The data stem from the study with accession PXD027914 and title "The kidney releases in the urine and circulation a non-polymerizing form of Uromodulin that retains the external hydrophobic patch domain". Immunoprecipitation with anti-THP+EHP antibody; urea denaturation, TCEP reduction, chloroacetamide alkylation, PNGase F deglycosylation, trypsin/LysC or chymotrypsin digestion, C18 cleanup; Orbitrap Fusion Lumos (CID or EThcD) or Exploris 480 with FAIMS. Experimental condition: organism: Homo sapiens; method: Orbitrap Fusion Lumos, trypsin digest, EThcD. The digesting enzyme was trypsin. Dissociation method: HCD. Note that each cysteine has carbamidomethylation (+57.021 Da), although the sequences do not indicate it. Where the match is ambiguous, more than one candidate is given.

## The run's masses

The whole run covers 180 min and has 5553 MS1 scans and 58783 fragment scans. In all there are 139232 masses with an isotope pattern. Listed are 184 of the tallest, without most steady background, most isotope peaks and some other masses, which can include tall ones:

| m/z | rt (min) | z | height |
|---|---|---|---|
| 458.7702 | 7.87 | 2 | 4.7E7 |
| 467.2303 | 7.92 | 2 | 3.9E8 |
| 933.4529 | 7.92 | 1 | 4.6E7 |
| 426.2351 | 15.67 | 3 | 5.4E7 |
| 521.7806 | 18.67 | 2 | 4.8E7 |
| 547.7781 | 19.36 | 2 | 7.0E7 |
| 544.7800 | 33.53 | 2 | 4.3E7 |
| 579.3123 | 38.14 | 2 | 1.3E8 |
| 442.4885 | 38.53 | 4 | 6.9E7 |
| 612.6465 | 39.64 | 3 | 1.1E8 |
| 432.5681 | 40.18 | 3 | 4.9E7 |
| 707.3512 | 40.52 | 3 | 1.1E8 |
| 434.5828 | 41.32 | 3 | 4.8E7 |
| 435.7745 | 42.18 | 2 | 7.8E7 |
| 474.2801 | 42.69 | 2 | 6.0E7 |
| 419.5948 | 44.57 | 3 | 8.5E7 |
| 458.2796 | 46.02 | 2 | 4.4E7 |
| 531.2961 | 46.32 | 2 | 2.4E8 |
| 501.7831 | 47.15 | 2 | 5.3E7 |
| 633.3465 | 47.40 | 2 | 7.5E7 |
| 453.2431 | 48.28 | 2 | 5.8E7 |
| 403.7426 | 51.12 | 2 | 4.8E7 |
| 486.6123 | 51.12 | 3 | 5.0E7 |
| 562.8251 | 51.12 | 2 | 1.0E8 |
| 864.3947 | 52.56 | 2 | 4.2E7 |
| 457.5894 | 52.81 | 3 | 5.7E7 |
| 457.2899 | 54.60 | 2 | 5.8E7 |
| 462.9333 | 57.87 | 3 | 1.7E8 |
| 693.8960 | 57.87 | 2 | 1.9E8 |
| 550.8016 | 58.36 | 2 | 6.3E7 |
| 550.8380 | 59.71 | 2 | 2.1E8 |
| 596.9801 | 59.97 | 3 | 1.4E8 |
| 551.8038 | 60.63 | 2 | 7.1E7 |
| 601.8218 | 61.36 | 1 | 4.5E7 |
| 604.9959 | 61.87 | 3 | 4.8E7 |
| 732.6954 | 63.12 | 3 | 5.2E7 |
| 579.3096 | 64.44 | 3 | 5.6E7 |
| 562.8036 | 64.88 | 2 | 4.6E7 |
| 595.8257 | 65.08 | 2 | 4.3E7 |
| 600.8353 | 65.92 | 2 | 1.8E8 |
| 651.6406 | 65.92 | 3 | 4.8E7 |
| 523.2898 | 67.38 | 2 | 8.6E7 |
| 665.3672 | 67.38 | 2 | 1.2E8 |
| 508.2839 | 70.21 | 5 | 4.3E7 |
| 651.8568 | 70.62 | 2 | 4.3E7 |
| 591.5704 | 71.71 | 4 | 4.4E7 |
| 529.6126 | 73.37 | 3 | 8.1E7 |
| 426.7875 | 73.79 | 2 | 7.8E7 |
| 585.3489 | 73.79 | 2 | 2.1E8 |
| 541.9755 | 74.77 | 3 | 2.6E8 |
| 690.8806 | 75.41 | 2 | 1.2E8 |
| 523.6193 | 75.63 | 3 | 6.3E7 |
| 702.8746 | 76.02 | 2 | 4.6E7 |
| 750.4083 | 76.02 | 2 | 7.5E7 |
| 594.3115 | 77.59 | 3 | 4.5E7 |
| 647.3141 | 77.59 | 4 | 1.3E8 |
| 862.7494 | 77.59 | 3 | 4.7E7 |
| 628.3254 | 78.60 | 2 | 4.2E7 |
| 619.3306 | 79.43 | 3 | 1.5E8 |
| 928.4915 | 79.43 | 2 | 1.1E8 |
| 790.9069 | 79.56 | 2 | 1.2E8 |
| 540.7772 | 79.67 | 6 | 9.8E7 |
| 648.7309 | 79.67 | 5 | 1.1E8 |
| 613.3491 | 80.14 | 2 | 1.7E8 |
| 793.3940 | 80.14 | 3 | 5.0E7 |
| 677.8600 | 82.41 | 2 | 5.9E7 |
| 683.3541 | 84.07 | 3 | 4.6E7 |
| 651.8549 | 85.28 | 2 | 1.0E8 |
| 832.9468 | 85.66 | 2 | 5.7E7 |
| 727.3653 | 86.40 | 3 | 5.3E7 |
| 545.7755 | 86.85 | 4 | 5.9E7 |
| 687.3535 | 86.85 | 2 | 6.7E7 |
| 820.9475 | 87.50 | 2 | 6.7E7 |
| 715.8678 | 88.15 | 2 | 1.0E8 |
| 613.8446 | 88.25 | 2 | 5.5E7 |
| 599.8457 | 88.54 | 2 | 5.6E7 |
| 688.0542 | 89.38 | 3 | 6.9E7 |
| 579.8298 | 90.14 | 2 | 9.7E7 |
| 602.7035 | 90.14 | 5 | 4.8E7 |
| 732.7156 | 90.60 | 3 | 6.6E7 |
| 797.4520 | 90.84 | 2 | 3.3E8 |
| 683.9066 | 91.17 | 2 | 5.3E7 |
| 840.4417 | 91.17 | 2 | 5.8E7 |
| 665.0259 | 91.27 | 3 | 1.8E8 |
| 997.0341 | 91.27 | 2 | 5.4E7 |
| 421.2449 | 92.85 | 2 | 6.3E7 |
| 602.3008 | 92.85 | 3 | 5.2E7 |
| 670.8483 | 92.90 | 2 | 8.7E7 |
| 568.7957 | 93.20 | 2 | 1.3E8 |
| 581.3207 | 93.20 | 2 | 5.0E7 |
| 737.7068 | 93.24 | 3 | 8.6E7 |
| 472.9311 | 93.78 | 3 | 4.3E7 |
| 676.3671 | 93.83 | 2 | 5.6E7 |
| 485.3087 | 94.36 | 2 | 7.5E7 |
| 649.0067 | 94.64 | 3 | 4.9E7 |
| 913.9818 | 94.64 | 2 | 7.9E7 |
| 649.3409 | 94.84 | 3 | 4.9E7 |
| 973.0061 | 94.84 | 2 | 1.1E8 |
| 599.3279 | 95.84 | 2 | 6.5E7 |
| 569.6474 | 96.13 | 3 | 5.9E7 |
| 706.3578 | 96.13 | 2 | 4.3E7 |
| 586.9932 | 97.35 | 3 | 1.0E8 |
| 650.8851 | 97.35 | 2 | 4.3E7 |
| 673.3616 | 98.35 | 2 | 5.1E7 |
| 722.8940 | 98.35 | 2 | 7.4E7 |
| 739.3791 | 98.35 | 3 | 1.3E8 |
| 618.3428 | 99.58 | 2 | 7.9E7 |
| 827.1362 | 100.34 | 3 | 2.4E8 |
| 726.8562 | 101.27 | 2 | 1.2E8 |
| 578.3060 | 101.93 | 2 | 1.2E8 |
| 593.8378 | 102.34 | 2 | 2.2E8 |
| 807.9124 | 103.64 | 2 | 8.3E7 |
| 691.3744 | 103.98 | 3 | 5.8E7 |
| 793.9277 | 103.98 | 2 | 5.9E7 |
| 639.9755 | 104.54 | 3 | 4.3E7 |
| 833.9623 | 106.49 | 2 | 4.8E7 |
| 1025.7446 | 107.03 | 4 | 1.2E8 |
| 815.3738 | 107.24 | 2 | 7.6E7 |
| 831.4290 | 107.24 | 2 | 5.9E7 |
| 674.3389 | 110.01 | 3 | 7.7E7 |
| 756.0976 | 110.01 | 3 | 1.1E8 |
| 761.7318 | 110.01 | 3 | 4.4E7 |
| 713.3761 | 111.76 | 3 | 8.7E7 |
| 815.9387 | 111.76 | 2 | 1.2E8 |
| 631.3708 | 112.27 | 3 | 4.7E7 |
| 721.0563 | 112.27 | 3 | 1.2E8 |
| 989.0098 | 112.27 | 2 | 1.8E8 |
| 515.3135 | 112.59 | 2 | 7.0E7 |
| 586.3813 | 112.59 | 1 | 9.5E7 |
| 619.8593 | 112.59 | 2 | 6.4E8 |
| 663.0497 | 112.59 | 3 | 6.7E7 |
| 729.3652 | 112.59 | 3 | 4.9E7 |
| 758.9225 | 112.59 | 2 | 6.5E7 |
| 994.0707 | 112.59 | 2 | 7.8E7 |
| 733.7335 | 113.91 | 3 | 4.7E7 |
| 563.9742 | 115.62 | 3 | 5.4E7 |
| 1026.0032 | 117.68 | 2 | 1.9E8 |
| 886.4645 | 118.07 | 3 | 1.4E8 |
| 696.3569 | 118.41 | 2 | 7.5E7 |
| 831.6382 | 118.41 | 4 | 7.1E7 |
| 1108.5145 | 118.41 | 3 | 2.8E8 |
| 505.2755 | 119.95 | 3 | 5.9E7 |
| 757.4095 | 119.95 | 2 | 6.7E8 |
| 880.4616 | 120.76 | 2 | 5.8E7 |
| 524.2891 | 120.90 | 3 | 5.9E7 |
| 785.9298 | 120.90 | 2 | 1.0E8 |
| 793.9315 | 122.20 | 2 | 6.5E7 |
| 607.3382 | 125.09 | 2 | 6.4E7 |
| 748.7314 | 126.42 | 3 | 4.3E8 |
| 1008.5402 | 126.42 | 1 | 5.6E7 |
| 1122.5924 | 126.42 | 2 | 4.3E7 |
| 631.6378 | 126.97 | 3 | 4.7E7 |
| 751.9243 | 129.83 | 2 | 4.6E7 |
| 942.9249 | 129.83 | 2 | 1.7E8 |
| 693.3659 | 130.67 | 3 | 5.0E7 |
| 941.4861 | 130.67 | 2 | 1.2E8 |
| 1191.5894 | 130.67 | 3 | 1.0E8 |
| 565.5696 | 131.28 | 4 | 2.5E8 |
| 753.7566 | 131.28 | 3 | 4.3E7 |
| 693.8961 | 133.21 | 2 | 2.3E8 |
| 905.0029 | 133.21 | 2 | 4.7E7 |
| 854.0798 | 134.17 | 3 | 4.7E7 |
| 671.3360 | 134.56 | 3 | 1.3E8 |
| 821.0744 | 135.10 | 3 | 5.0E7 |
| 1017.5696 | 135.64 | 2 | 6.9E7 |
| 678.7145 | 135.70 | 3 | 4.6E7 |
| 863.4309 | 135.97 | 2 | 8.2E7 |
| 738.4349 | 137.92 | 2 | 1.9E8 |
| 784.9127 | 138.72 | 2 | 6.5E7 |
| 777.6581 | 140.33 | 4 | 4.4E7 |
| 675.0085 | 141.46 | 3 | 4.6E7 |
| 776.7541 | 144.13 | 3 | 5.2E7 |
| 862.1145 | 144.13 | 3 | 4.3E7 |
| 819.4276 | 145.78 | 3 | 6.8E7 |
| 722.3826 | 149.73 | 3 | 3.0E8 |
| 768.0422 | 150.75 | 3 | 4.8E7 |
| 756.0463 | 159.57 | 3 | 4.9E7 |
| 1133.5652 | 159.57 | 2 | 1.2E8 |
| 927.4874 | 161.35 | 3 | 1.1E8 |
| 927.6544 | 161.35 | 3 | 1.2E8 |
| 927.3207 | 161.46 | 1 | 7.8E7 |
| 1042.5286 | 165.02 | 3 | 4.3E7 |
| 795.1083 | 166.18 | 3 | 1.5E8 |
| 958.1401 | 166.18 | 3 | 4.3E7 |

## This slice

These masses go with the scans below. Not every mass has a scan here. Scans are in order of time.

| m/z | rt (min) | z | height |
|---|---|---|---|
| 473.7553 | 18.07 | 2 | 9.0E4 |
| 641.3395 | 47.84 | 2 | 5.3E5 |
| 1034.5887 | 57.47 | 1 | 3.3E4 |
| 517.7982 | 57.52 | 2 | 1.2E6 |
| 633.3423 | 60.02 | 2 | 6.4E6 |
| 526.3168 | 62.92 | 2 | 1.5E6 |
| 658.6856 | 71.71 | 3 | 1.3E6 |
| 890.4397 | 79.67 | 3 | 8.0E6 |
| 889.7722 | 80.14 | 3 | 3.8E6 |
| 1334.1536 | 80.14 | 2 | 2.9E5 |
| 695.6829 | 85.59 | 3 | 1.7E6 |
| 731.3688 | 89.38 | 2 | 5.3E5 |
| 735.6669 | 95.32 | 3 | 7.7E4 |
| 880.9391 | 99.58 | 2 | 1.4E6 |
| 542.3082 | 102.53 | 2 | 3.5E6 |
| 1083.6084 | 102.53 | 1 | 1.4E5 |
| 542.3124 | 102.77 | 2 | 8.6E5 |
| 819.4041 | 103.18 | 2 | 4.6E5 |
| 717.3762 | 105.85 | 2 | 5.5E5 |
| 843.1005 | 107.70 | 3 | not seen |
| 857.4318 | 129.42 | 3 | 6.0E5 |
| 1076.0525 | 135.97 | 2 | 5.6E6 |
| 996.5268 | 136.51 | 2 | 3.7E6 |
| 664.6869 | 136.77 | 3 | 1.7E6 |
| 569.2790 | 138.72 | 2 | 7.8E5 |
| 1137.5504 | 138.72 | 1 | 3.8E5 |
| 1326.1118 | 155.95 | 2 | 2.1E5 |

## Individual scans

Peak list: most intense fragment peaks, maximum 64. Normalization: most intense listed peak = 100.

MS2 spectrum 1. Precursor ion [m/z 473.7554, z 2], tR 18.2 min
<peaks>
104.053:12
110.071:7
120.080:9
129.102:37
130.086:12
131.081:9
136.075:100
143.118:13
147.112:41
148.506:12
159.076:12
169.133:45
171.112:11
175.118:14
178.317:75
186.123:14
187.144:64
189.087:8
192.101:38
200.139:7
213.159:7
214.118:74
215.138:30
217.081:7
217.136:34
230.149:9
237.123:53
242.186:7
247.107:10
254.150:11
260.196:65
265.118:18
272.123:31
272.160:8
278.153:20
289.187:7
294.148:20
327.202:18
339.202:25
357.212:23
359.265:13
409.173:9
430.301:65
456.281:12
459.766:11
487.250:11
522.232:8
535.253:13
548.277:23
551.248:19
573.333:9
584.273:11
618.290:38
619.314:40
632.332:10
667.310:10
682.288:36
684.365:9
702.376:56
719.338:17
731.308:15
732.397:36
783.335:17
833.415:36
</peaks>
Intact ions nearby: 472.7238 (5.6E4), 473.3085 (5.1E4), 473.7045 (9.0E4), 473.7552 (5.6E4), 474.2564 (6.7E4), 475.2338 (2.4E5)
Matches:
#1 LMEQQGIK (prob. 45%)
#2 LMEQQGLK (prob. 45%)
Ion assignments for the first candidate: y1 at 147.112, y2 at 260.196, y5 at 573.333, y6 at 702.376, y7 at 833.415, y1-H2O at 129.102, y1-NH3 at 130.086, y2-H2O at 242.186, y6-H2O at 684.365, a2 at 217.136, immonium M at 104.053

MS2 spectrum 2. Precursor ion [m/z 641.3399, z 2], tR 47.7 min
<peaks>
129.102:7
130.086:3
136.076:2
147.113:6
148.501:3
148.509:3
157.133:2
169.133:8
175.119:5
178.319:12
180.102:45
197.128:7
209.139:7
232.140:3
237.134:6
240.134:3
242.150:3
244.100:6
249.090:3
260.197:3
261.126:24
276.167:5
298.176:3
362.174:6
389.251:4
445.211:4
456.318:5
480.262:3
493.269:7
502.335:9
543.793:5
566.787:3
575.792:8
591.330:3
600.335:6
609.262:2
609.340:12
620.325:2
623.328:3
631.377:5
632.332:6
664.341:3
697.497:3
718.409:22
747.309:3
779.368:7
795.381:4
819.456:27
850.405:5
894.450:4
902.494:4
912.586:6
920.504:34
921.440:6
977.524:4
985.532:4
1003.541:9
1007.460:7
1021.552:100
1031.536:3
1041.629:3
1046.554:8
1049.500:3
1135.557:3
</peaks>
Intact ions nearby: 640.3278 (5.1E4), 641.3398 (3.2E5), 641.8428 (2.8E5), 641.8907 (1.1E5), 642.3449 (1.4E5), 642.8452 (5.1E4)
Matches:
#1 LM(ox)TTTSELITR (prob. 99%)
Ion assignments: y1 at 175.119, y2 at 276.167, y3 at 389.251, y4 at 502.335, y5 at 631.377, y6 at 718.409, y7 at 819.456, y8 at 920.504, y9 at 1021.552, b2 at 261.126, b3 at 362.174, y8-H2O at 902.494, y9-H2O at 1003.541, y10-H2O 2+ at 575.792, b2-CH4SO at 197.128, b3-CH4SO at 298.176, b4-H2O at 445.211, prec-CH4SO 2+ at 609.340, prec-H2O 2+ at 632.332, M(ox)T internal at 249.090
Probable second peptide in the scan: ACQAAGIDFDGR (2+, m/z 640.79): y2 at 232.140, y5 at 609.262, y7 at 779.368, y8 at 850.405, y9 at 921.440, y10 at 1049.500

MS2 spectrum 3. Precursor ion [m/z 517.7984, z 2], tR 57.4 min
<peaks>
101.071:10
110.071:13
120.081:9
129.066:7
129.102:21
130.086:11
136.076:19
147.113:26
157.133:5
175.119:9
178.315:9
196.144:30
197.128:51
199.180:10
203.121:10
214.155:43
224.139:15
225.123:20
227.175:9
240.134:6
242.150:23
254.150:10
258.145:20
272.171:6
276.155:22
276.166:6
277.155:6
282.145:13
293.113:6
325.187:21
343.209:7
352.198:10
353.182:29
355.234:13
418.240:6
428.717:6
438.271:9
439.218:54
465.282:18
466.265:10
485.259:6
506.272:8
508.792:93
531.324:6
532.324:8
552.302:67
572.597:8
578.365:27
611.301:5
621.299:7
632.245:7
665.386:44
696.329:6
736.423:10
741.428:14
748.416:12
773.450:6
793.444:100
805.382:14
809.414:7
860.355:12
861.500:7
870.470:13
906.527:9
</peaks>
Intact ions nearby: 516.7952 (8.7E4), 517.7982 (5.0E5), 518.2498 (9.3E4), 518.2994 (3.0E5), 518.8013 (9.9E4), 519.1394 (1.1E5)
Matches:
#1 QLGAILYEK (prob. 99%)
Ion assignments: y1 at 147.113, y2 at 276.155, y3 at 439.218, y4 at 552.302, y5 at 665.386, y6 at 736.423, y7 at 793.444, y8 at 906.527, b2 at 242.150, y1-H2O at 129.102, y1-NH3 at 130.086, y2-H2O at 258.145, b2-H2O at 224.139, b2-NH3 at 225.123, b3-NH3 at 282.145, b4-H2O at 352.198, b4-NH3 at 353.182, b5-H2O at 465.282, b5-NH3 at 466.265, b6-H2O at 578.365, b7-H2O at 741.428, b8-H2O at 870.470, a1 at 101.071, a2 at 214.155, prec-H2O 2+ at 508.792, GA internal at 129.066, IL-CO internal at 199.180, IL internal at 227.175, LY internal at 277.155, YE internal at 293.113, LGAI internal at 355.234, immonium Y at 136.076

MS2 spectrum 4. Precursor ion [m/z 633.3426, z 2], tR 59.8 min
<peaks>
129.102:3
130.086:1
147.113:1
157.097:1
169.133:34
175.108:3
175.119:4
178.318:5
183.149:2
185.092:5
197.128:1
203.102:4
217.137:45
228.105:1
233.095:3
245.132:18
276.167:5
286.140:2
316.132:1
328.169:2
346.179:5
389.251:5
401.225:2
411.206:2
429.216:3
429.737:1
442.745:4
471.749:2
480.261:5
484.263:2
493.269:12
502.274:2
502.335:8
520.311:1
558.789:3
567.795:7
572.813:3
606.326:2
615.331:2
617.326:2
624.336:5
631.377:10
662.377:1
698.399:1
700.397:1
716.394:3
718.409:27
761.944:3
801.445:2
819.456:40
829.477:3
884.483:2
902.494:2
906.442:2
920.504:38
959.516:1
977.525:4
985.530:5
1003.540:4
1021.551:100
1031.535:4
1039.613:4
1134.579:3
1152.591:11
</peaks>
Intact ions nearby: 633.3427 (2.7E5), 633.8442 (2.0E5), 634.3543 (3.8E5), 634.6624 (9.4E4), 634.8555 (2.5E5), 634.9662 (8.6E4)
Compared with scan 2, this peptide measures about 15.99 Da lighter. Recurring here: scan 2's y2, y3, y4, y5, y6, y7, y8 and y9. Moved by the same mass: that scan's b2 to 245.132, b3 to 346.179.
Matches:
#1 LMTTTSELITR (prob. 99%)
Ion assignments: y1 at 175.119, y2 at 276.167, y3 at 389.251, y4 at 502.335, y5 at 631.377, y6 at 718.409, y7 at 819.456, y8 at 920.504, y9 at 1021.551, y10 at 1152.591, b2 at 245.132, b3 at 346.179, y6-H2O at 700.397, y7-H2O at 801.445, y7-H2O 2+ at 401.225, y8-H2O at 902.494, y9-H2O at 1003.540, y9-H2O 2+ at 502.274, y10-H2O at 1134.579, y10-H2O 2+ at 567.795, b3-H2O at 328.169, b4-H2O at 429.216, a2 at 217.137, prec-H2O 2+ at 624.336, TT-CO internal at 175.108, TT-H2O internal at 185.092, TT internal at 203.102, MT internal at 233.095

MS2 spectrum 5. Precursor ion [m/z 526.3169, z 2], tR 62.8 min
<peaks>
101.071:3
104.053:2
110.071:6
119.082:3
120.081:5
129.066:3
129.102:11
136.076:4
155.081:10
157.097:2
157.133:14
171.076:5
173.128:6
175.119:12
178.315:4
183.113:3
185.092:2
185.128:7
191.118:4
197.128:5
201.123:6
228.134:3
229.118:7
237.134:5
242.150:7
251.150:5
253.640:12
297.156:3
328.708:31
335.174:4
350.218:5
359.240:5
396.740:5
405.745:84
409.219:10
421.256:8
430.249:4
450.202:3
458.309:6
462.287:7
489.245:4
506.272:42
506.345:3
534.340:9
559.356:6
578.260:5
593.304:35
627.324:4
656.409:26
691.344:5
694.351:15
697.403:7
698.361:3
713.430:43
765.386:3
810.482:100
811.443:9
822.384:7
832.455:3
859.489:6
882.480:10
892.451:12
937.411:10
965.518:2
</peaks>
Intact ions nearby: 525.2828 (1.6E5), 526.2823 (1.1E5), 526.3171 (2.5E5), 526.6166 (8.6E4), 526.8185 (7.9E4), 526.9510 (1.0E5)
Matches:
#1 GALPGPTVALR (prob. 99%)
Ion assignments: y1 at 175.119, y3 at 359.240, y4 at 458.309, y5 at 559.356, y6 at 656.409, y6 2+ at 328.708, y7 at 713.430, y8 at 810.482, y8 2+ at 405.745, y9 2+ at 462.287, b2 at 129.066, b3 at 242.150, y8-H2O 2+ at 396.740, a2 at 101.071, PG internal at 155.081, AL-CO internal at 157.133, TV-CO internal at 173.128, TV-H2O internal at 183.113, AL internal at 185.128, TV internal at 201.123

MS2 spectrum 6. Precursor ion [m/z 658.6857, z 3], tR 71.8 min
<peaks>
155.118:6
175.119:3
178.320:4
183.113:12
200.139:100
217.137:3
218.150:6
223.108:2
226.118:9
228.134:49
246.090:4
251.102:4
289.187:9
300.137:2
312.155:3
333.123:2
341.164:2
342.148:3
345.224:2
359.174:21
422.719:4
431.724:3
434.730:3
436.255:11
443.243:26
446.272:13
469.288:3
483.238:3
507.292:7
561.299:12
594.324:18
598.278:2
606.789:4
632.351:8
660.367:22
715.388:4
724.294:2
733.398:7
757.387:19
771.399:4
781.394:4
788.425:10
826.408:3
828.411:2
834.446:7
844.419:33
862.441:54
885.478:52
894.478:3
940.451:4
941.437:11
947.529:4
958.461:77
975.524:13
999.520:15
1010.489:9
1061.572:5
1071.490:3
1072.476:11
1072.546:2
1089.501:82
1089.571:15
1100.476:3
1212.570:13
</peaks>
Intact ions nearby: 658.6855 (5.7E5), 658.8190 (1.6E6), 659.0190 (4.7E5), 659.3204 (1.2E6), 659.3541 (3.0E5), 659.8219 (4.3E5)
Matches:
#1 ARLGAYTEINPQVDTGIR (prob. 99%)
Ion assignments: y1 at 175.119, y3 at 345.224, y4 at 446.272, y5 at 561.299, y6 at 660.367, y7 at 788.425, y8 at 885.478, y8 2+ at 443.243, y9 at 999.520, b5 at 469.288, b6 at 632.351, b7 at 733.398, b8 at 862.441, b8 2+ at 431.724, b9 at 975.524, b10 at 1089.571, y7-NH3 at 771.399, y8-NH3 2+ at 434.730, b7-H2O at 715.388, b8-H2O 2+ at 422.719, b10-NH3 at 1072.546, a8 at 834.446, a9 at 947.529, a10 at 1061.572
Probable second peptide in the scan: NLMNSYSAFAAK (2+, m/z 658.82): y2 at 218.150, b2 at 228.134, y3 at 289.187, b3 at 359.174, y4 at 436.255, y5 at 507.292, y6 at 594.324, y7 at 757.387, y8 at 844.419, y9 at 958.461, y10 at 1089.501

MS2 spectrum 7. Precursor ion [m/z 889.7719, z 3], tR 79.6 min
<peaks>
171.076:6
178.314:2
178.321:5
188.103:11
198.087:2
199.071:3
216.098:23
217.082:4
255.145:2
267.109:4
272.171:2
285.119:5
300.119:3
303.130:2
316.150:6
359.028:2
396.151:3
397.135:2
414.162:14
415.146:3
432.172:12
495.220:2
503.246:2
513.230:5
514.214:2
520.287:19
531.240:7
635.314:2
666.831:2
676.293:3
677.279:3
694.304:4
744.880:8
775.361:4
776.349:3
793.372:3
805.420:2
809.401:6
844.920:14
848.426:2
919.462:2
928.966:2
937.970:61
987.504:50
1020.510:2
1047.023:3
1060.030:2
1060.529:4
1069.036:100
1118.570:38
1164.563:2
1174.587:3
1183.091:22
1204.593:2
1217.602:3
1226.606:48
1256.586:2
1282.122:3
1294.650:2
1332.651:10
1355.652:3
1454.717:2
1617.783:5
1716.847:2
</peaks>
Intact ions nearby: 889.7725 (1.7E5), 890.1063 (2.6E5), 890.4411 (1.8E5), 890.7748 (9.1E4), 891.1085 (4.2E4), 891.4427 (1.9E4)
Matches:
#1 NTSEVYVVSAERPAGSTANVDFTPR (prob. 99%)
Ion assignments: y2 at 272.171, y4 at 520.287, y5 at 635.314, y7 at 848.426, y8 at 919.462, y9 at 1020.510, y11 at 1164.563, y13 at 1332.651, y13 2+ at 666.831, y14 2+ at 744.880, y15 at 1617.783, y15 2+ at 809.401, y16 2+ at 844.920, y18 2+ at 937.970, y19 2+ at 987.504, y20 2+ at 1069.036, y21 2+ at 1118.570, y22 2+ at 1183.091, y23 2+ at 1226.606, b2 at 216.098, b3 at 303.130, b4 at 432.172, b5 at 531.240, b6 at 694.304, b7 at 793.372, y2-NH3 at 255.145, y18-H2O 2+ at 928.966, y20-H2O 2+ at 1060.030, y20-NH3 2+ at 1060.529, y22-NH3 2+ at 1174.587, b2-H2O at 198.087, b2-NH3 at 199.071, b3-H2O at 285.119, b4-H2O at 414.162, b4-NH3 at 415.146, b5-H2O at 513.230, b5-NH3 at 514.214, b6-H2O at 676.293, b6-NH3 at 677.279, b7-H2O at 775.361, b7-NH3 at 776.349, a2 at 188.103, a5 at 503.246, SE internal at 217.082, SEV internal at 316.150

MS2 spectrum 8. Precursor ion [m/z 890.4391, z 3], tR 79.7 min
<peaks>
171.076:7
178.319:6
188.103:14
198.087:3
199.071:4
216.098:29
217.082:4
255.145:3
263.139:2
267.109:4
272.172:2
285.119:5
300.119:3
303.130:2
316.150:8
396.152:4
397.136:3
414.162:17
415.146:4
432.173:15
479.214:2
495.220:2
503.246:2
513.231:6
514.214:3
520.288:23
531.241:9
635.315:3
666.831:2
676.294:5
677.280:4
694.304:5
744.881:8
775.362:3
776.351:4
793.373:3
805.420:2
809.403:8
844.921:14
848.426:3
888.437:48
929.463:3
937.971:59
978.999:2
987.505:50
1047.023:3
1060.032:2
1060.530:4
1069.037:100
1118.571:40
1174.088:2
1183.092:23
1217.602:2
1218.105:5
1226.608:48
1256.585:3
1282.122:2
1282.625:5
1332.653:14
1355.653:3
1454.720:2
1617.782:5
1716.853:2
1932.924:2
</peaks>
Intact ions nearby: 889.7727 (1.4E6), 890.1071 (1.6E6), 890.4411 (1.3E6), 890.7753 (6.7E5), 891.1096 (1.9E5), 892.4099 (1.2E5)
Matches:
#1 NTSEVYVVSAERPAGSTANVDFTPR isolated at M+2 (prob. 99%)
Ion assignments: y2 at 272.172, y4 at 520.288, y5 at 635.315, y7 at 848.426, y13 at 1332.653, y13 2+ at 666.831, y14 2+ at 744.881, y15 2+ at 809.403, y16 2+ at 844.921, y17 2+ at 888.437, y18 2+ at 937.971, y19 2+ at 987.505, y20 2+ at 1069.037, y21 2+ at 1118.571, y22 2+ at 1183.092, y23 2+ at 1226.608, b2 at 216.098, b3 at 303.130, b4 at 432.173, b5 at 531.241, b6 at 694.304, b7 at 793.373, y2-NH3 at 255.145, y12-H2O at 1217.602, y18-NH3 2+ at 929.463, y19-NH3 2+ at 978.999, y20-H2O 2+ at 1060.032, y20-NH3 2+ at 1060.530, y22-H2O 2+ at 1174.088, y23-NH3 2+ at 1218.105, b2-H2O at 198.087, b2-NH3 at 199.071, b3-H2O at 285.119, b4-H2O at 414.162, b4-NH3 at 415.146, b5-H2O at 513.231, b5-NH3 at 514.214, b6-H2O at 676.294, b6-NH3 at 677.280, b7-H2O at 775.362, b7-NH3 at 776.351, a2 at 188.103, a5 at 503.246, SE internal at 217.082, VY internal at 263.139, SEV internal at 316.150, SEVY internal at 479.214

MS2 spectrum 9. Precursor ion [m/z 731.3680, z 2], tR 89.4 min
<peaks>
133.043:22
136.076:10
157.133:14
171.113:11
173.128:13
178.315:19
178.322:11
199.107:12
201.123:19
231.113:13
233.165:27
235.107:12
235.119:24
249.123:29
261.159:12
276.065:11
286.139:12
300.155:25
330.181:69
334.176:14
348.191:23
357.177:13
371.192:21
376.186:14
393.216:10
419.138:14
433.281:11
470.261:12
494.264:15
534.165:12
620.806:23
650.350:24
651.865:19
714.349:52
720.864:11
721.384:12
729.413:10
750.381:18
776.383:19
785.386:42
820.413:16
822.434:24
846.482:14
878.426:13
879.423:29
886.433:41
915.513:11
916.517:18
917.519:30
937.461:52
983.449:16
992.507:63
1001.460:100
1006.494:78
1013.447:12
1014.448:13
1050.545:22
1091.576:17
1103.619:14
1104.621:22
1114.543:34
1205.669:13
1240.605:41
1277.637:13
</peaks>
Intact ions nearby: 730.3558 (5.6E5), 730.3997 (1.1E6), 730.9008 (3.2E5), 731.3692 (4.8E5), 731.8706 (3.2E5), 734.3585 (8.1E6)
Matches:
#1 LSFIDTAGYTM(ox)VK (prob. 99%)
Ion assignments: y3 at 393.216, y4 at 494.264, y6 at 714.349, y7 at 785.386, y8 at 886.433, y9 at 1001.460, y10 at 1114.543, b2 at 201.123, b3 at 348.191, y3-NH3 at 376.186, y6-CH4SO at 650.350, y7-CH4SO at 721.384, y8-CH4SO at 822.434, y9-CH4SO at 937.461, y9-H2O at 983.449, y10-CH4SO at 1050.545, b3-H2O at 330.181, a2 at 173.128, immonium Y at 136.076

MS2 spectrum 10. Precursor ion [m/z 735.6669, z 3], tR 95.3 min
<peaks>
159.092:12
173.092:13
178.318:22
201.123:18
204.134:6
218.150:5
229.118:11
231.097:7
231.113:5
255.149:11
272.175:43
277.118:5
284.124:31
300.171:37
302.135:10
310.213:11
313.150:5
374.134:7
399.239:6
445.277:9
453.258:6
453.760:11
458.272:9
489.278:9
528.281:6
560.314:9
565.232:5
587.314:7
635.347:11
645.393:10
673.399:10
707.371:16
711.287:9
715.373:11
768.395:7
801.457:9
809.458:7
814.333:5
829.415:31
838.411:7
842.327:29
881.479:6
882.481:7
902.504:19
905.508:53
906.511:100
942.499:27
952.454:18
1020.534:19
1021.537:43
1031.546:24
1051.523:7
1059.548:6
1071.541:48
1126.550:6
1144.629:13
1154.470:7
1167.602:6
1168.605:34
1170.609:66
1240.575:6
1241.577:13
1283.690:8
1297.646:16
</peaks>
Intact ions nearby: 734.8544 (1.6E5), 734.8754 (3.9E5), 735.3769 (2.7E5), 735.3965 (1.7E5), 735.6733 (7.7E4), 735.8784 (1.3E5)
Matches:
#1 DMVHNGGMPSQVNMGAFEVGK (prob. 90%)
Ion assignments: y2 at 204.134, y7 at 707.371, y8 at 838.411, y9 at 952.454, y10 at 1051.523, b7 at 711.287, b8 at 842.327, b11 at 1154.470, a8 at 814.333
Probable second peptide in the scan: WLVELNQESVPR (2+, m/z 735.39): b2 at 300.171, b3 at 399.239, y4 at 458.272, b4 at 528.281, y5 at 587.314, y6 at 715.373, y7 at 829.415, y8 at 942.499, y9 at 1071.541, y10 at 1170.609, y11 at 1283.690

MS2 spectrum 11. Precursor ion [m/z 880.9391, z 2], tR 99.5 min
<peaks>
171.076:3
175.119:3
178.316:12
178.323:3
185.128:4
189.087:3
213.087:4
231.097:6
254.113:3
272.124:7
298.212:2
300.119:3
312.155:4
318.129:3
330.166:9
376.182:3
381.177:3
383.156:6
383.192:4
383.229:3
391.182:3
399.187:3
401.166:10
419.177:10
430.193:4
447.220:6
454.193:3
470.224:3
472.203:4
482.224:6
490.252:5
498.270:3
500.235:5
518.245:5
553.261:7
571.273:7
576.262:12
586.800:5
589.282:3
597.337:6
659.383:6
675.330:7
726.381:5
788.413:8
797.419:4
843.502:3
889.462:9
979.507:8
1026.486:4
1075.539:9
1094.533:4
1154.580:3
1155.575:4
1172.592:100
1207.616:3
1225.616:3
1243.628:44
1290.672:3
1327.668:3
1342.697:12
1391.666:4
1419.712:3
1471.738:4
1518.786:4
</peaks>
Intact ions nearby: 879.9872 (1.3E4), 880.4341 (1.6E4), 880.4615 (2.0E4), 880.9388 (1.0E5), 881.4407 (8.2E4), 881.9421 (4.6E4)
Matches:
#1 TSTEVAPWTLVEANDK (prob. 99%)
Ion assignments: y3 at 376.182, y4 at 447.220, y5 at 576.262, y6 at 675.330, y7 at 788.413, y8 at 889.462, y9 at 1075.539, y10 at 1172.592, y10 2+ at 586.800, y11 at 1243.628, y12 at 1342.697, y13 at 1471.738, b2 at 189.087, b4 at 419.177, b5 at 518.245, b6 at 589.282, y4-NH3 at 430.193, y10-H2O at 1154.580, y10-NH3 at 1155.575, y11-H2O at 1225.616, b2-H2O at 171.076, b3-H2O at 272.124, b4-H2O at 401.166, b5-H2O at 500.235, b6-H2O at 571.273, a4 at 391.182, a5 at 490.252, TE-H2O internal at 213.087, TE internal at 231.097, STE-H2O internal at 300.119, TEV-H2O internal at 312.155, STE internal at 318.129, TEV internal at 330.166, PWTL internal at 498.270, PWTLV internal at 597.337, PWTLVE internal at 726.381

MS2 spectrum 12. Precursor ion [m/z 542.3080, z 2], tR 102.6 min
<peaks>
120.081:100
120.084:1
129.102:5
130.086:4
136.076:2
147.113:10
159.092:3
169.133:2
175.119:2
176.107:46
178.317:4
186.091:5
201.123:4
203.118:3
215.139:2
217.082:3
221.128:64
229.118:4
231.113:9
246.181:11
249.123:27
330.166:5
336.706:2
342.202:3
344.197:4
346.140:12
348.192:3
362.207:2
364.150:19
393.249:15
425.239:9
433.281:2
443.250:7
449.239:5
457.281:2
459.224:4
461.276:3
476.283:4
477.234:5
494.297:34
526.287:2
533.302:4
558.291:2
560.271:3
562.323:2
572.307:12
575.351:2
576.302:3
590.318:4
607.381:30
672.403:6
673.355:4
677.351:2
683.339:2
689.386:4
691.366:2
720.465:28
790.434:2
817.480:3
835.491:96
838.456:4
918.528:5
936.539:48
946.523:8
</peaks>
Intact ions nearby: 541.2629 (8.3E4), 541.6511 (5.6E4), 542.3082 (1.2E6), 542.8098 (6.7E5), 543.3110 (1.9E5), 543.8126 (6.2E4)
Matches:
#1 FTDLITFVK (prob. 99%)
Ion assignments: y1 at 147.113, y2 at 246.181, y3 at 393.249, y4 at 494.297, y5 at 607.381, y6 at 720.465, y7 at 835.491, y8 at 936.539, b2 at 249.123, b3 at 364.150, b4 at 477.234, b5 at 590.318, b6 at 691.366, y1-H2O at 129.102, y1-NH3 at 130.086, y4-H2O at 476.283, y7-H2O at 817.480, y8-H2O at 918.528, b2-H2O at 231.113, b3-H2O at 346.140, b4-H2O at 459.224, b5-H2O at 572.307, b6-H2O at 673.355, a2 at 221.128, a4 at 449.239, a5 at 562.323, prec-H2O 2+ at 533.302, DL-CO internal at 201.123, IT internal at 215.139, TD internal at 217.082, DL internal at 229.118, TDL internal at 330.166, DLI internal at 342.202, ITF-H2O internal at 344.197, TFV internal at 348.192, ITF internal at 362.207, TDLI internal at 443.250, ITFV internal at 461.276, immonium F at 120.081

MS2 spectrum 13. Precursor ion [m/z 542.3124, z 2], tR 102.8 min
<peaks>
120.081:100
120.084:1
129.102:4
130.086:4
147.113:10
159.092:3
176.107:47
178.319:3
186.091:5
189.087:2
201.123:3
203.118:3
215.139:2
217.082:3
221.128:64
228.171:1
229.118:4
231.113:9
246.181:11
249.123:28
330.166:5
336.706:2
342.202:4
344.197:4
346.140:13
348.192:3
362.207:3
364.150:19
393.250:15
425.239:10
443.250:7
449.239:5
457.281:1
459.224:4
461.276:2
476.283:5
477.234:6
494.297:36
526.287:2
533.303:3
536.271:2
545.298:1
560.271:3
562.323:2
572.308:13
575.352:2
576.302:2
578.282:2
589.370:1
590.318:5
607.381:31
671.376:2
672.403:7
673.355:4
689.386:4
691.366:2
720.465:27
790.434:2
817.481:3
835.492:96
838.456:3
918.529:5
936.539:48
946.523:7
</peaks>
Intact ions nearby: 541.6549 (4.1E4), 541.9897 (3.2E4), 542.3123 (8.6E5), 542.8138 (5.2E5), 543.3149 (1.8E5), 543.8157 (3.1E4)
Same precursor as scan 12 and at about the same time. Recurring here: scan 12's y1, y2, y3, y4, y5, y6, y7 and y8.
Matches:
#1 FTDLITFVK (prob. 90%)
Ion assignments: y1 at 147.113, y2 at 246.181, y3 at 393.250, y4 at 494.297, y5 at 607.381, y6 at 720.465, y7 at 835.492, y8 at 936.539, b2 at 249.123, b3 at 364.150, b4 at 477.234, b5 at 590.318, b6 at 691.366, y1-H2O at 129.102, y1-NH3 at 130.086, y2-H2O at 228.171, y4-H2O at 476.283, y5-H2O at 589.370, y7-H2O at 817.481, y8-H2O at 918.529, b2-H2O at 231.113, b3-H2O at 346.140, b4-H2O at 459.224, b5-H2O at 572.308, b6-H2O at 673.355, a2 at 221.128, a4 at 449.239, a5 at 562.323, prec-H2O 2+ at 533.303, TD-CO internal at 189.087, DL-CO internal at 201.123, IT internal at 215.139, TD internal at 217.082, DL internal at 229.118, TDL internal at 330.166, DLI internal at 342.202, ITF-H2O internal at 344.197, TFV internal at 348.192, ITF internal at 362.207, TDLI internal at 443.250, ITFV internal at 461.276, immonium F at 120.081

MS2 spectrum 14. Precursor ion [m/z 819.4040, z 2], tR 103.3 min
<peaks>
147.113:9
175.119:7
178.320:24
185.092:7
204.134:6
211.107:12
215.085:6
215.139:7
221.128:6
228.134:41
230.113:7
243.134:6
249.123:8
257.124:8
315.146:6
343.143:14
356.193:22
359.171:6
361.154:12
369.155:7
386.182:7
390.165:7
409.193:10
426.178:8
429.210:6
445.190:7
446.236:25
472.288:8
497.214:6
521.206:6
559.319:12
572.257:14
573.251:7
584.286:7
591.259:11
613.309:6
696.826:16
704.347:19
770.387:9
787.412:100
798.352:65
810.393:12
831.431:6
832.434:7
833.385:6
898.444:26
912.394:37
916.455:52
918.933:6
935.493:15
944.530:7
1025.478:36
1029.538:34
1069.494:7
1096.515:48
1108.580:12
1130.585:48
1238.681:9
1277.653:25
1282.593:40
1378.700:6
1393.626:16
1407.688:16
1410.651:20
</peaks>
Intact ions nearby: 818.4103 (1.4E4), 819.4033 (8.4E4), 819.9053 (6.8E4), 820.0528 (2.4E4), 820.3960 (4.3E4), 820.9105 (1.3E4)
Matches:
#1 AGMTFTIEPMINQGK (prob. 99%)
Ion assignments: y1 at 147.113, y2 at 204.134, y4 at 446.236, y5 at 559.319, y7 at 787.412, y8 at 916.455, y9 at 1029.538, y10 at 1130.585, y11 at 1277.653, y12 at 1378.700, b4 at 361.154, y4-NH3 at 429.210, y7-NH3 at 770.387, y8-H2O at 898.444, b4-H2O at 343.143, b6-H2O at 591.259, b7-H2O at 704.347, b8-H2O at 833.385, prec-H2O 2+ at 810.393, TI internal at 215.139, TF-CO internal at 221.128, IN internal at 228.134, IE internal at 243.134, TF internal at 249.123, INQ internal at 356.193, PMINQ internal at 584.286

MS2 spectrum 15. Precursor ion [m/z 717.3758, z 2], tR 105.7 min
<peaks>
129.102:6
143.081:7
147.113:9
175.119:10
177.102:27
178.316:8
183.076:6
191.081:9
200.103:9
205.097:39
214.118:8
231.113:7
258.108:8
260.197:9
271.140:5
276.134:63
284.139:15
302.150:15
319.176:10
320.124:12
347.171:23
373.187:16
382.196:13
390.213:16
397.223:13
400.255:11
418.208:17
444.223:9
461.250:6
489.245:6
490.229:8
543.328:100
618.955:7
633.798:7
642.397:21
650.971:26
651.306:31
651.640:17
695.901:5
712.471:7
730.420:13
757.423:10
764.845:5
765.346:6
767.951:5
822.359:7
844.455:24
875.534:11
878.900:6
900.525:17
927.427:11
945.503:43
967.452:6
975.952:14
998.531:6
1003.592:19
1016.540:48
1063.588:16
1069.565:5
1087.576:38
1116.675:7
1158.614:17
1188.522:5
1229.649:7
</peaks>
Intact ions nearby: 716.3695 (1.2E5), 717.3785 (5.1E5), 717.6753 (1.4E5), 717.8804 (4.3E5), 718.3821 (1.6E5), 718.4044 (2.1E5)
Matches:
#1 GFAAAATSDVPWLK (prob. 99%)
Ion assignments: y1 at 147.113, y2 at 260.197, y4 at 543.328, y5 at 642.397, y6 at 757.423, y7 at 844.455, y8 at 945.503, y9 at 1016.540, y10 at 1087.576, y11 at 1158.614, y12 at 1229.649, b2 at 205.097, b3 at 276.134, b4 at 347.171, b5 at 418.208, b6 at 489.245, y1-H2O at 129.102, y9-H2O at 998.531, y10-H2O at 1069.565, a2 at 177.102, a4 at 319.176, a5 at 390.213, a6 at 461.250, AA internal at 143.081, AAA internal at 214.118, PW internal at 284.139, PWL internal at 397.223

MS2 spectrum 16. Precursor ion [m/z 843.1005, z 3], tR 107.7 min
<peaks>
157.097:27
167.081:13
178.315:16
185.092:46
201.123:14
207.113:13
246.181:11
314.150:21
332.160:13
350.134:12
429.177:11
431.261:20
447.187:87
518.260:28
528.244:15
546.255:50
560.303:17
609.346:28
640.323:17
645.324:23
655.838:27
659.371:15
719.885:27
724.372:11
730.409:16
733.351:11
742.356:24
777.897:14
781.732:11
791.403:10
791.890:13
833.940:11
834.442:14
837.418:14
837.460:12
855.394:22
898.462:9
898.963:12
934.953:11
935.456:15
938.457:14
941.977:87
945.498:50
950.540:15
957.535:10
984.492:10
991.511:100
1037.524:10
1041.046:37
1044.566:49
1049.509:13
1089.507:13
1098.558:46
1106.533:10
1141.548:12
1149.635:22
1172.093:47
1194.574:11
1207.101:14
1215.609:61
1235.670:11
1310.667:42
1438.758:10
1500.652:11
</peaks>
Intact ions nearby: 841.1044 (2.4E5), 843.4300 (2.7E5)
Matches:
#1 PSFDVVSELDKHEVTNAVENAVK (prob. 90%)
Ion assignments: y2 at 246.181, y4 at 431.261, y5 at 560.303, y6 at 659.371, y7 at 730.409, y9 at 945.498, y10 at 1044.566, y12 at 1310.667, y12 2+ at 655.838, y13 at 1438.758, y13 2+ at 719.885, y15 2+ at 833.940, y16 2+ at 898.462, y17 2+ at 941.977, y18 2+ at 991.511, y19 2+ at 1041.046, y20 2+ at 1098.558, y21 2+ at 1172.093, y21 3+ at 781.732, y22 2+ at 1215.609, b2 at 185.092, b3 at 332.160, b4 at 447.187, b5 at 546.255, b6 at 645.324, b10 at 1089.507, b13 2+ at 742.356, b14 2+ at 791.890, b17 2+ at 934.953, b18 2+ at 984.492, b21 2+ at 1141.548, y22-NH3 2+ at 1207.101, b2-H2O at 167.081, b3-H2O at 314.150, b4-H2O at 429.177, b5-H2O at 528.244, b13-H2O 2+ at 733.351, a2 at 157.097, a5 at 518.260, prec-NH3 3+ at 837.418, VT internal at 201.123, SFD internal at 350.134, y15 2+ 13C at 834.442, y16 2+ 13C at 898.963, b17 2+ 13C at 935.456

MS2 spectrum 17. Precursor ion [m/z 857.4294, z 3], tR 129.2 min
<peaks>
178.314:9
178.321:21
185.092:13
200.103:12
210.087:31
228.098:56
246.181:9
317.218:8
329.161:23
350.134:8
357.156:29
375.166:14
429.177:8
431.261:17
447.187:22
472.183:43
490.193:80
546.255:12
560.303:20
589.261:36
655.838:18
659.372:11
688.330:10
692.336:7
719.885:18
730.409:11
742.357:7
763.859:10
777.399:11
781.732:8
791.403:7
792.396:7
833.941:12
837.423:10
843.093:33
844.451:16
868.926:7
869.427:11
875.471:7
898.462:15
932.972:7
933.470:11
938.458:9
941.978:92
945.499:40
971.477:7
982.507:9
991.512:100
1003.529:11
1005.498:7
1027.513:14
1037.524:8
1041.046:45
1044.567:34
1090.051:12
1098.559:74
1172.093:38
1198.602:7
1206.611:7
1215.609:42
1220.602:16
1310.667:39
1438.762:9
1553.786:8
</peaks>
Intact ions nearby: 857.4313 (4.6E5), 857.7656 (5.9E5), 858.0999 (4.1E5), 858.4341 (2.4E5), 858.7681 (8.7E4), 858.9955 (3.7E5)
Compared with scan 16, this peptide measures about 42.99 Da heavier. Shared peaks include that scan's y16 2+, y17 2+, y18 2+, y19 2+, y20 2+, y21 2+, y21 3+ and y22 2+. Moved by the same mass, divided by the ion's charge: that scan's b13 2+ to 763.859.
Matches:
#1 (carb)-PSFDVVSELDKHEVTNAVENAVK (prob. 80%)
Ion assignments: y2 at 246.181, y3 at 317.218, y4 at 431.261, y5 at 560.303, y6 at 659.372, y7 at 730.409, y8 at 844.451, y9 at 945.499, y10 at 1044.567, y12 at 1310.667, y12 2+ at 655.838, y13 at 1438.762, y13 2+ at 719.885, y14 at 1553.786, y14 2+ at 777.399, y15 2+ at 833.941, y16 2+ at 898.462, y17 2+ at 941.978, y18 2+ at 991.512, y19 2+ at 1041.046, y20 2+ at 1098.559, y21 2+ at 1172.093, y21 3+ at 781.732, y22 2+ at 1215.609, b2 at 228.098, b3 at 375.166, b4 at 490.193, b5 at 589.261, b6 at 688.330, b13 2+ at 763.859, y17-H2O 2+ at 932.972, y17-NH3 2+ at 933.470, y18-H2O 2+ at 982.507, y20-NH3 2+ at 1090.051, y22-H2O 2+ at 1206.611, b2-H2O at 210.087, b3-H2O at 357.156, b4-H2O at 472.183, a2 at 200.103, SFD internal at 350.134

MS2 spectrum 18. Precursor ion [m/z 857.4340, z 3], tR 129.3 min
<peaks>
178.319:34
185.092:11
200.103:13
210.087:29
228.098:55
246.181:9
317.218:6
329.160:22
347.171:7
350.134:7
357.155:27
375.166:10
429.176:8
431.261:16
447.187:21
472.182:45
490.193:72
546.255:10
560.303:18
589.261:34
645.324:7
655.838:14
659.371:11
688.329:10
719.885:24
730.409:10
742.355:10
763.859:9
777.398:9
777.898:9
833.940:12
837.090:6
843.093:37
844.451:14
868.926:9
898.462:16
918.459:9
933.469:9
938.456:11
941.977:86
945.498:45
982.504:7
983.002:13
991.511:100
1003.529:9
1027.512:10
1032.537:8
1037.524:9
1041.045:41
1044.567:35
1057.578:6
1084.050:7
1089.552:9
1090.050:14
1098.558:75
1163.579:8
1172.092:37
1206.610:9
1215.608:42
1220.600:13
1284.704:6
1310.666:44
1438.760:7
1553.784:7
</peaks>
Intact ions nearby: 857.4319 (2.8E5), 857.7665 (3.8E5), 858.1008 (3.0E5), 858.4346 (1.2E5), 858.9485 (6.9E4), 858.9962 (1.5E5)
Compared with scan 16, the neutral mass is about 43.00 Da heavier. Shared peaks include that scan's y15 2+, y16 2+, y17 2+, y18 2+, y19 2+, y20 2+, y21 2+ and y22 2+. Moved by the same mass: that scan's b2 to 228.098, b3 to 375.166, b4 to 490.193, b5 to 589.261, b6 to 688.329.
Matches:
#1 (carb)-PSFDVVSELDKHEVTNAVENAVK (prob. 65%)
Ion assignments: y2 at 246.181, y3 at 317.218, y4 at 431.261, y5 at 560.303, y6 at 659.371, y7 at 730.409, y8 at 844.451, y9 at 945.498, y10 at 1044.567, y12 at 1310.666, y12 2+ at 655.838, y13 at 1438.760, y13 2+ at 719.885, y14 at 1553.784, y14 2+ at 777.398, y15 2+ at 833.940, y16 2+ at 898.462, y17 2+ at 941.977, y18 2+ at 991.511, y19 2+ at 1041.045, y20 2+ at 1098.558, y21 2+ at 1172.092, y22 2+ at 1215.608, b2 at 228.098, b3 at 375.166, b4 at 490.193, b5 at 589.261, b6 at 688.329, b13 2+ at 763.859, y17-NH3 2+ at 933.469, y18-H2O 2+ at 982.504, y18-NH3 2+ at 983.002, y19-NH3 2+ at 1032.537, y20-H2O 2+ at 1089.552, y20-NH3 2+ at 1090.050, y21-NH3 2+ at 1163.579, y22-H2O 2+ at 1206.610, b2-H2O at 210.087, b3-H2O at 357.155, b4-H2O at 472.182, a2 at 200.103, a3 at 347.171, SFD internal at 350.134, y14 2+ 13C at 777.898

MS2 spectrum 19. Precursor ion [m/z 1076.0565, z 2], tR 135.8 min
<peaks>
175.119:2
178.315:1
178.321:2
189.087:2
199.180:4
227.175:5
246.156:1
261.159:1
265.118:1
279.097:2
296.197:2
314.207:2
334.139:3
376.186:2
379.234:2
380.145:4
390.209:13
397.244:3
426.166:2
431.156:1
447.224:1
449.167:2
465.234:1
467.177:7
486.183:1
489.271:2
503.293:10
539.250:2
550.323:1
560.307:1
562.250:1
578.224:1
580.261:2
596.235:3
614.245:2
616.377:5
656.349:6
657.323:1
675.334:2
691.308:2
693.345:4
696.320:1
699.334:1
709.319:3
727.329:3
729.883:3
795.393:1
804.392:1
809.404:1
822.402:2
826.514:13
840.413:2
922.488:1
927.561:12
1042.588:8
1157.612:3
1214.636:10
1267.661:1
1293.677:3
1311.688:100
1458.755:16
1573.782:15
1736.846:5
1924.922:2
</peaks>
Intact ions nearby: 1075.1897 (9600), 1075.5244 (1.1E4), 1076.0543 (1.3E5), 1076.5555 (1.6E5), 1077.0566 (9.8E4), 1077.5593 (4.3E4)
Matches:
#1 LLSTYDFPGDDTPIIIGSAR (prob. 99%)
Ion assignments: y1 at 175.119, y2 at 246.156, y4 at 390.209, y5 at 503.293, y6 at 616.377, y8 at 826.514, y9 at 927.561, y10 at 1042.588, y11 at 1157.612, y12 at 1214.636, y13 at 1311.688, y13 2+ at 656.349, y14 at 1458.755, y14 2+ at 729.883, y15 at 1573.782, y16 at 1736.846, y18 at 1924.922, b2 at 227.175, b3 at 314.207, b6 at 693.345, b7 at 840.413, y13-H2O at 1293.677, b3-H2O at 296.197, b4-H2O at 397.244, b5-H2O at 560.307, b6-H2O at 675.334, b7-H2O at 822.402, a2 at 199.180, ST internal at 189.087, TY internal at 265.118, YD internal at 279.097, TYD internal at 380.145, YDF internal at 426.166, LSTY internal at 465.234, STYD internal at 467.177, PGDDT internal at 486.183

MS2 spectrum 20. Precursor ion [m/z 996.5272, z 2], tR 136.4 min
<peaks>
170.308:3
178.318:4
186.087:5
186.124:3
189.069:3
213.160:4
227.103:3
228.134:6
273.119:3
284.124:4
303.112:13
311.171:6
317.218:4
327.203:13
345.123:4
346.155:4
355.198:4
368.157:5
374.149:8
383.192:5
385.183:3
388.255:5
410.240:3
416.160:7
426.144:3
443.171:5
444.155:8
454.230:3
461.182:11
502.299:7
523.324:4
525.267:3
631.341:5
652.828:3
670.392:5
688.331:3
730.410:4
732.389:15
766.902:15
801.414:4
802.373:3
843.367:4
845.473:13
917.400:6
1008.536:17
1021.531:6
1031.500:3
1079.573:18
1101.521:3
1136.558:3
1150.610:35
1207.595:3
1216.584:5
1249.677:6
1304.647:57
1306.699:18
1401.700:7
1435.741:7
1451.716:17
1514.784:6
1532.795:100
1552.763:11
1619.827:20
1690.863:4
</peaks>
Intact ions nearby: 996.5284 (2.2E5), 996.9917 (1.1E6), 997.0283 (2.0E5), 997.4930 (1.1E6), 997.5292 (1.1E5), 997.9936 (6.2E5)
Matches:
#1 VLNLTFPADYQNLDLAGK (prob. 98%)
Ion assignments: y4 at 388.255, y7 at 730.410, y9 at 1021.531, y10 at 1136.558, y11 at 1207.595, y12 at 1304.647, y12 2+ at 652.828, y13 at 1451.716, y14 at 1552.763, b2 at 213.160, b3 at 327.203, y2-H2O at 186.124, b5-H2O at 523.324, b6-H2O at 670.392, PAD internal at 284.124
Probable second peptide in the scan: GMNASPEGVAAYLTENAGKL (2+, m/z 996.99): b2 at 189.069, b3 at 303.112, y3 at 317.218, b4 at 374.149, b5 at 461.182, y5 at 502.299, y6 at 631.341, y7 at 732.389, b9 at 843.367, y8 at 845.473, y9 at 1008.536, y10 at 1079.573, y11 at 1150.610, y12 at 1249.677, y13 at 1306.699, y14 at 1435.741, y15 at 1532.795, y16 at 1619.827, y17 at 1690.863

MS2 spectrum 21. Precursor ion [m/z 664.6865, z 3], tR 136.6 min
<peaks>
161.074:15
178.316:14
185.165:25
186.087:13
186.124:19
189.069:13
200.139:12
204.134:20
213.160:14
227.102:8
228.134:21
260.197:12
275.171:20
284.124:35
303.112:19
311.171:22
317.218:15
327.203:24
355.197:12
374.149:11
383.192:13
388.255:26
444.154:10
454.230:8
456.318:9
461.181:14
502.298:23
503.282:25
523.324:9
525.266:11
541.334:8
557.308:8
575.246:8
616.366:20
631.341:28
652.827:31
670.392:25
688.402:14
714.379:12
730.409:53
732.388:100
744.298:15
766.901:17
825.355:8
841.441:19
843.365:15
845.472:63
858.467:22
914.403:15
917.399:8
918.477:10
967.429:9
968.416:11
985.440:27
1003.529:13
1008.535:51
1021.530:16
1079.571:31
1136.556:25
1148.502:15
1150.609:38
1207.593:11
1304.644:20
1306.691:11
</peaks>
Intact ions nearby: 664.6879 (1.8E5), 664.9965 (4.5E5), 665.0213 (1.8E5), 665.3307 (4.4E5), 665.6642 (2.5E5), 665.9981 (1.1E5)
The same neutral mass as scan 20, at another charge and at about the same time. The peaks in common include scan 20's b3, y4, y7, y9, y10, y11, y12 and y12 2+.
Matches:
#1 VLNLTFPADYQNLDLAGK (prob. 99%)
Ion assignments: y2 at 204.134, y3 at 275.171, y4 at 388.255, y5 at 503.282, y6 at 616.366, y7 at 730.409, y8 at 858.467, y9 at 1021.530, y10 at 1136.556, y11 at 1207.593, y12 at 1304.644, y12 2+ at 652.827, b2 at 213.160, b3 at 327.203, b5 at 541.334, b6 at 688.402, y2-H2O at 186.124, y8-NH3 at 841.441, y9-H2O at 1003.529, b5-H2O at 523.324, b6-H2O at 670.392, a2 at 185.165, PAD internal at 284.124, PADYQ internal at 575.246
Probable second peptide in the scan: GMNASPEGVAAYLTENAGKL (3+, m/z 665.00): b2 at 189.069, y2 at 260.197, b3 at 303.112, y3 at 317.218, b4 at 374.149, b5 at 461.181, y5 at 502.298, y6 at 631.341, y7 at 732.388, b8 at 744.298, b9 at 843.365, y8 at 845.472, b10 at 914.403, b11 at 985.440, y9 at 1008.535, y10 at 1079.571, b12 at 1148.502, y11 at 1150.609, y13 at 1306.691

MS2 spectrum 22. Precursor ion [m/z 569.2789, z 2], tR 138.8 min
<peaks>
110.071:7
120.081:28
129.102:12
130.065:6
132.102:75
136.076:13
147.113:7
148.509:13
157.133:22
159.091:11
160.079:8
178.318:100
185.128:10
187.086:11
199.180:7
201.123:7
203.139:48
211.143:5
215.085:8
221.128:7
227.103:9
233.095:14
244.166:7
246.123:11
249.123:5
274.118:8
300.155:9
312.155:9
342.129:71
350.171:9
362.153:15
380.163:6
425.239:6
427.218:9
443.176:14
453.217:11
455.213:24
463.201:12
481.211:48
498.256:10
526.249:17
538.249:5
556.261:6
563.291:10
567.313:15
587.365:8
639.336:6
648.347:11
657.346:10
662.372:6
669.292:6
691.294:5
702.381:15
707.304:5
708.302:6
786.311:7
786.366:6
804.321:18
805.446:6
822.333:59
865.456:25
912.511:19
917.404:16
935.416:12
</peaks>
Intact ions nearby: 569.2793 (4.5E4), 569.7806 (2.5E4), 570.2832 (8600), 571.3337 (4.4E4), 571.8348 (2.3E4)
Matches:
#1 MTFTPEDLAL (prob. 99%)
Ion assignments: y1 at 132.102, y2 at 203.139, y6 at 657.346, b2 at 233.095, b3 at 380.163, b4 at 481.211, b6 at 707.304, b7 at 822.333, b8 at 935.416, y2-H2O at 185.128, y6-H2O at 639.336, b2-H2O at 215.085, b3-H2O at 362.153, b4-H2O at 463.201, b7-H2O at 804.321, b8-H2O at 917.404, a4 at 453.217, DLA internal at 300.155, PED internal at 342.129, TFT internal at 350.171, TPED internal at 443.176, PEDL internal at 455.213, PEDLA internal at 526.249, immonium F at 120.081

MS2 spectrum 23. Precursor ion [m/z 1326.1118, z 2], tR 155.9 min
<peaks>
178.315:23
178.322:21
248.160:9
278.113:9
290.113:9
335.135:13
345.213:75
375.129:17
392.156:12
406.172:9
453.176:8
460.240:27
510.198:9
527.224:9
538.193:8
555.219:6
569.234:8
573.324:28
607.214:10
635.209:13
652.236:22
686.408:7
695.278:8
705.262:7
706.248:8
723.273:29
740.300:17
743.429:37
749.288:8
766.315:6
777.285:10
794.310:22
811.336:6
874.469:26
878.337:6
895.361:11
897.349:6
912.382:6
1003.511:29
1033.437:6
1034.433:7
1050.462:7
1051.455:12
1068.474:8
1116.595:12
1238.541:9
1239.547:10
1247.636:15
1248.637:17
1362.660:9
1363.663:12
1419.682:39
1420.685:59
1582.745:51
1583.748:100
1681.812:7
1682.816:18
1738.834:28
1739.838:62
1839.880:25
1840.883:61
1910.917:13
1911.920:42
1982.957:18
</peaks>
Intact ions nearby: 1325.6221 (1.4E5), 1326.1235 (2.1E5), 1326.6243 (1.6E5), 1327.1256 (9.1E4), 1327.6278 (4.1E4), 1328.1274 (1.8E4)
Matches: not identified
Some peaks fit a peptide that may have been co-isolated: GNYGYNAATGVYGDMIEMGILDPTK (2+, m/z 1325.61): y2 at 248.160, b3 at 335.135, y3 at 345.213, b4 at 392.156, y4 at 460.240, b5 at 555.219, y5 at 573.324, y6 at 686.408, b7 at 740.300, y7 at 743.429, b8 at 811.336, y8 at 874.469, b9 at 912.382, y9 at 1003.511, b11 at 1068.474, y10 at 1116.595, y11 at 1247.636, y12 at 1362.660, y13 at 1419.682, y14 at 1582.745, y15 at 1681.812, y16 at 1738.834, y17 at 1839.880, y18 at 1910.917

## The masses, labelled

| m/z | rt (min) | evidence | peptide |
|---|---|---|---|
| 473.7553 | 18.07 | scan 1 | LMEQQGIK (I or L uncertain) |
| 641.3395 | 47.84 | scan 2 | LM(ox)TTTSELITR |
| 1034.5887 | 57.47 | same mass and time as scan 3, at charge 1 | QLGAILYEK |
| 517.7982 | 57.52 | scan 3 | QLGAILYEK |
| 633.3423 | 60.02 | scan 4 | LMTTTSELITR |
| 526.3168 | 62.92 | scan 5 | GALPGPTVALR |
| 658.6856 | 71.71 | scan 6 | ARLGAYTEINPQVDTGIR |
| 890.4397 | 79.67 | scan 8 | NTSEVYVVSAERPAGSTANVDFTPR isolated at M+2 |
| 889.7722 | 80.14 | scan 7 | NTSEVYVVSAERPAGSTANVDFTPR |
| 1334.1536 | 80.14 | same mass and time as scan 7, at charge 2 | NTSEVYVVSAERPAGSTANVDFTPR |
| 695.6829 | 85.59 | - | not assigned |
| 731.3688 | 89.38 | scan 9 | LSFIDTAGYTM(ox)VK |
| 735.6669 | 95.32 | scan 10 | DMVHNGGMPSQVNMGAFEVGK |
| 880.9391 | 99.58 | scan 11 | TSTEVAPWTLVEANDK |
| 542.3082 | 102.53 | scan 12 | FTDLITFVK |
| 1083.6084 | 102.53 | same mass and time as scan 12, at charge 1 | FTDLITFVK |
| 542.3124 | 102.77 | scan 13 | FTDLITFVK |
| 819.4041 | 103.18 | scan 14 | AGMTFTIEPMINQGK |
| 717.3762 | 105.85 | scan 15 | GFAAAATSDVPWLK |
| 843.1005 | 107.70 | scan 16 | PSFDVVSELDKHEVTNAVENAVK |
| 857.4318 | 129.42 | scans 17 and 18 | (carb)-PSFDVVSELDKHEVTNAVENAVK (uncertain) |
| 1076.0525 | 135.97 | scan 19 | LLSTYDFPGDDTPIIIGSAR |
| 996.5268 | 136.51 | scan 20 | VLNLTFPADYQNLDLAGK |
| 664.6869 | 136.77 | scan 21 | VLNLTFPADYQNLDLAGK |
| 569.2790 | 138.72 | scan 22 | MTFTPEDLAL |
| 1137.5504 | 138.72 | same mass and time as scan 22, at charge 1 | MTFTPEDLAL |
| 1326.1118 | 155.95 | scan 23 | not assigned |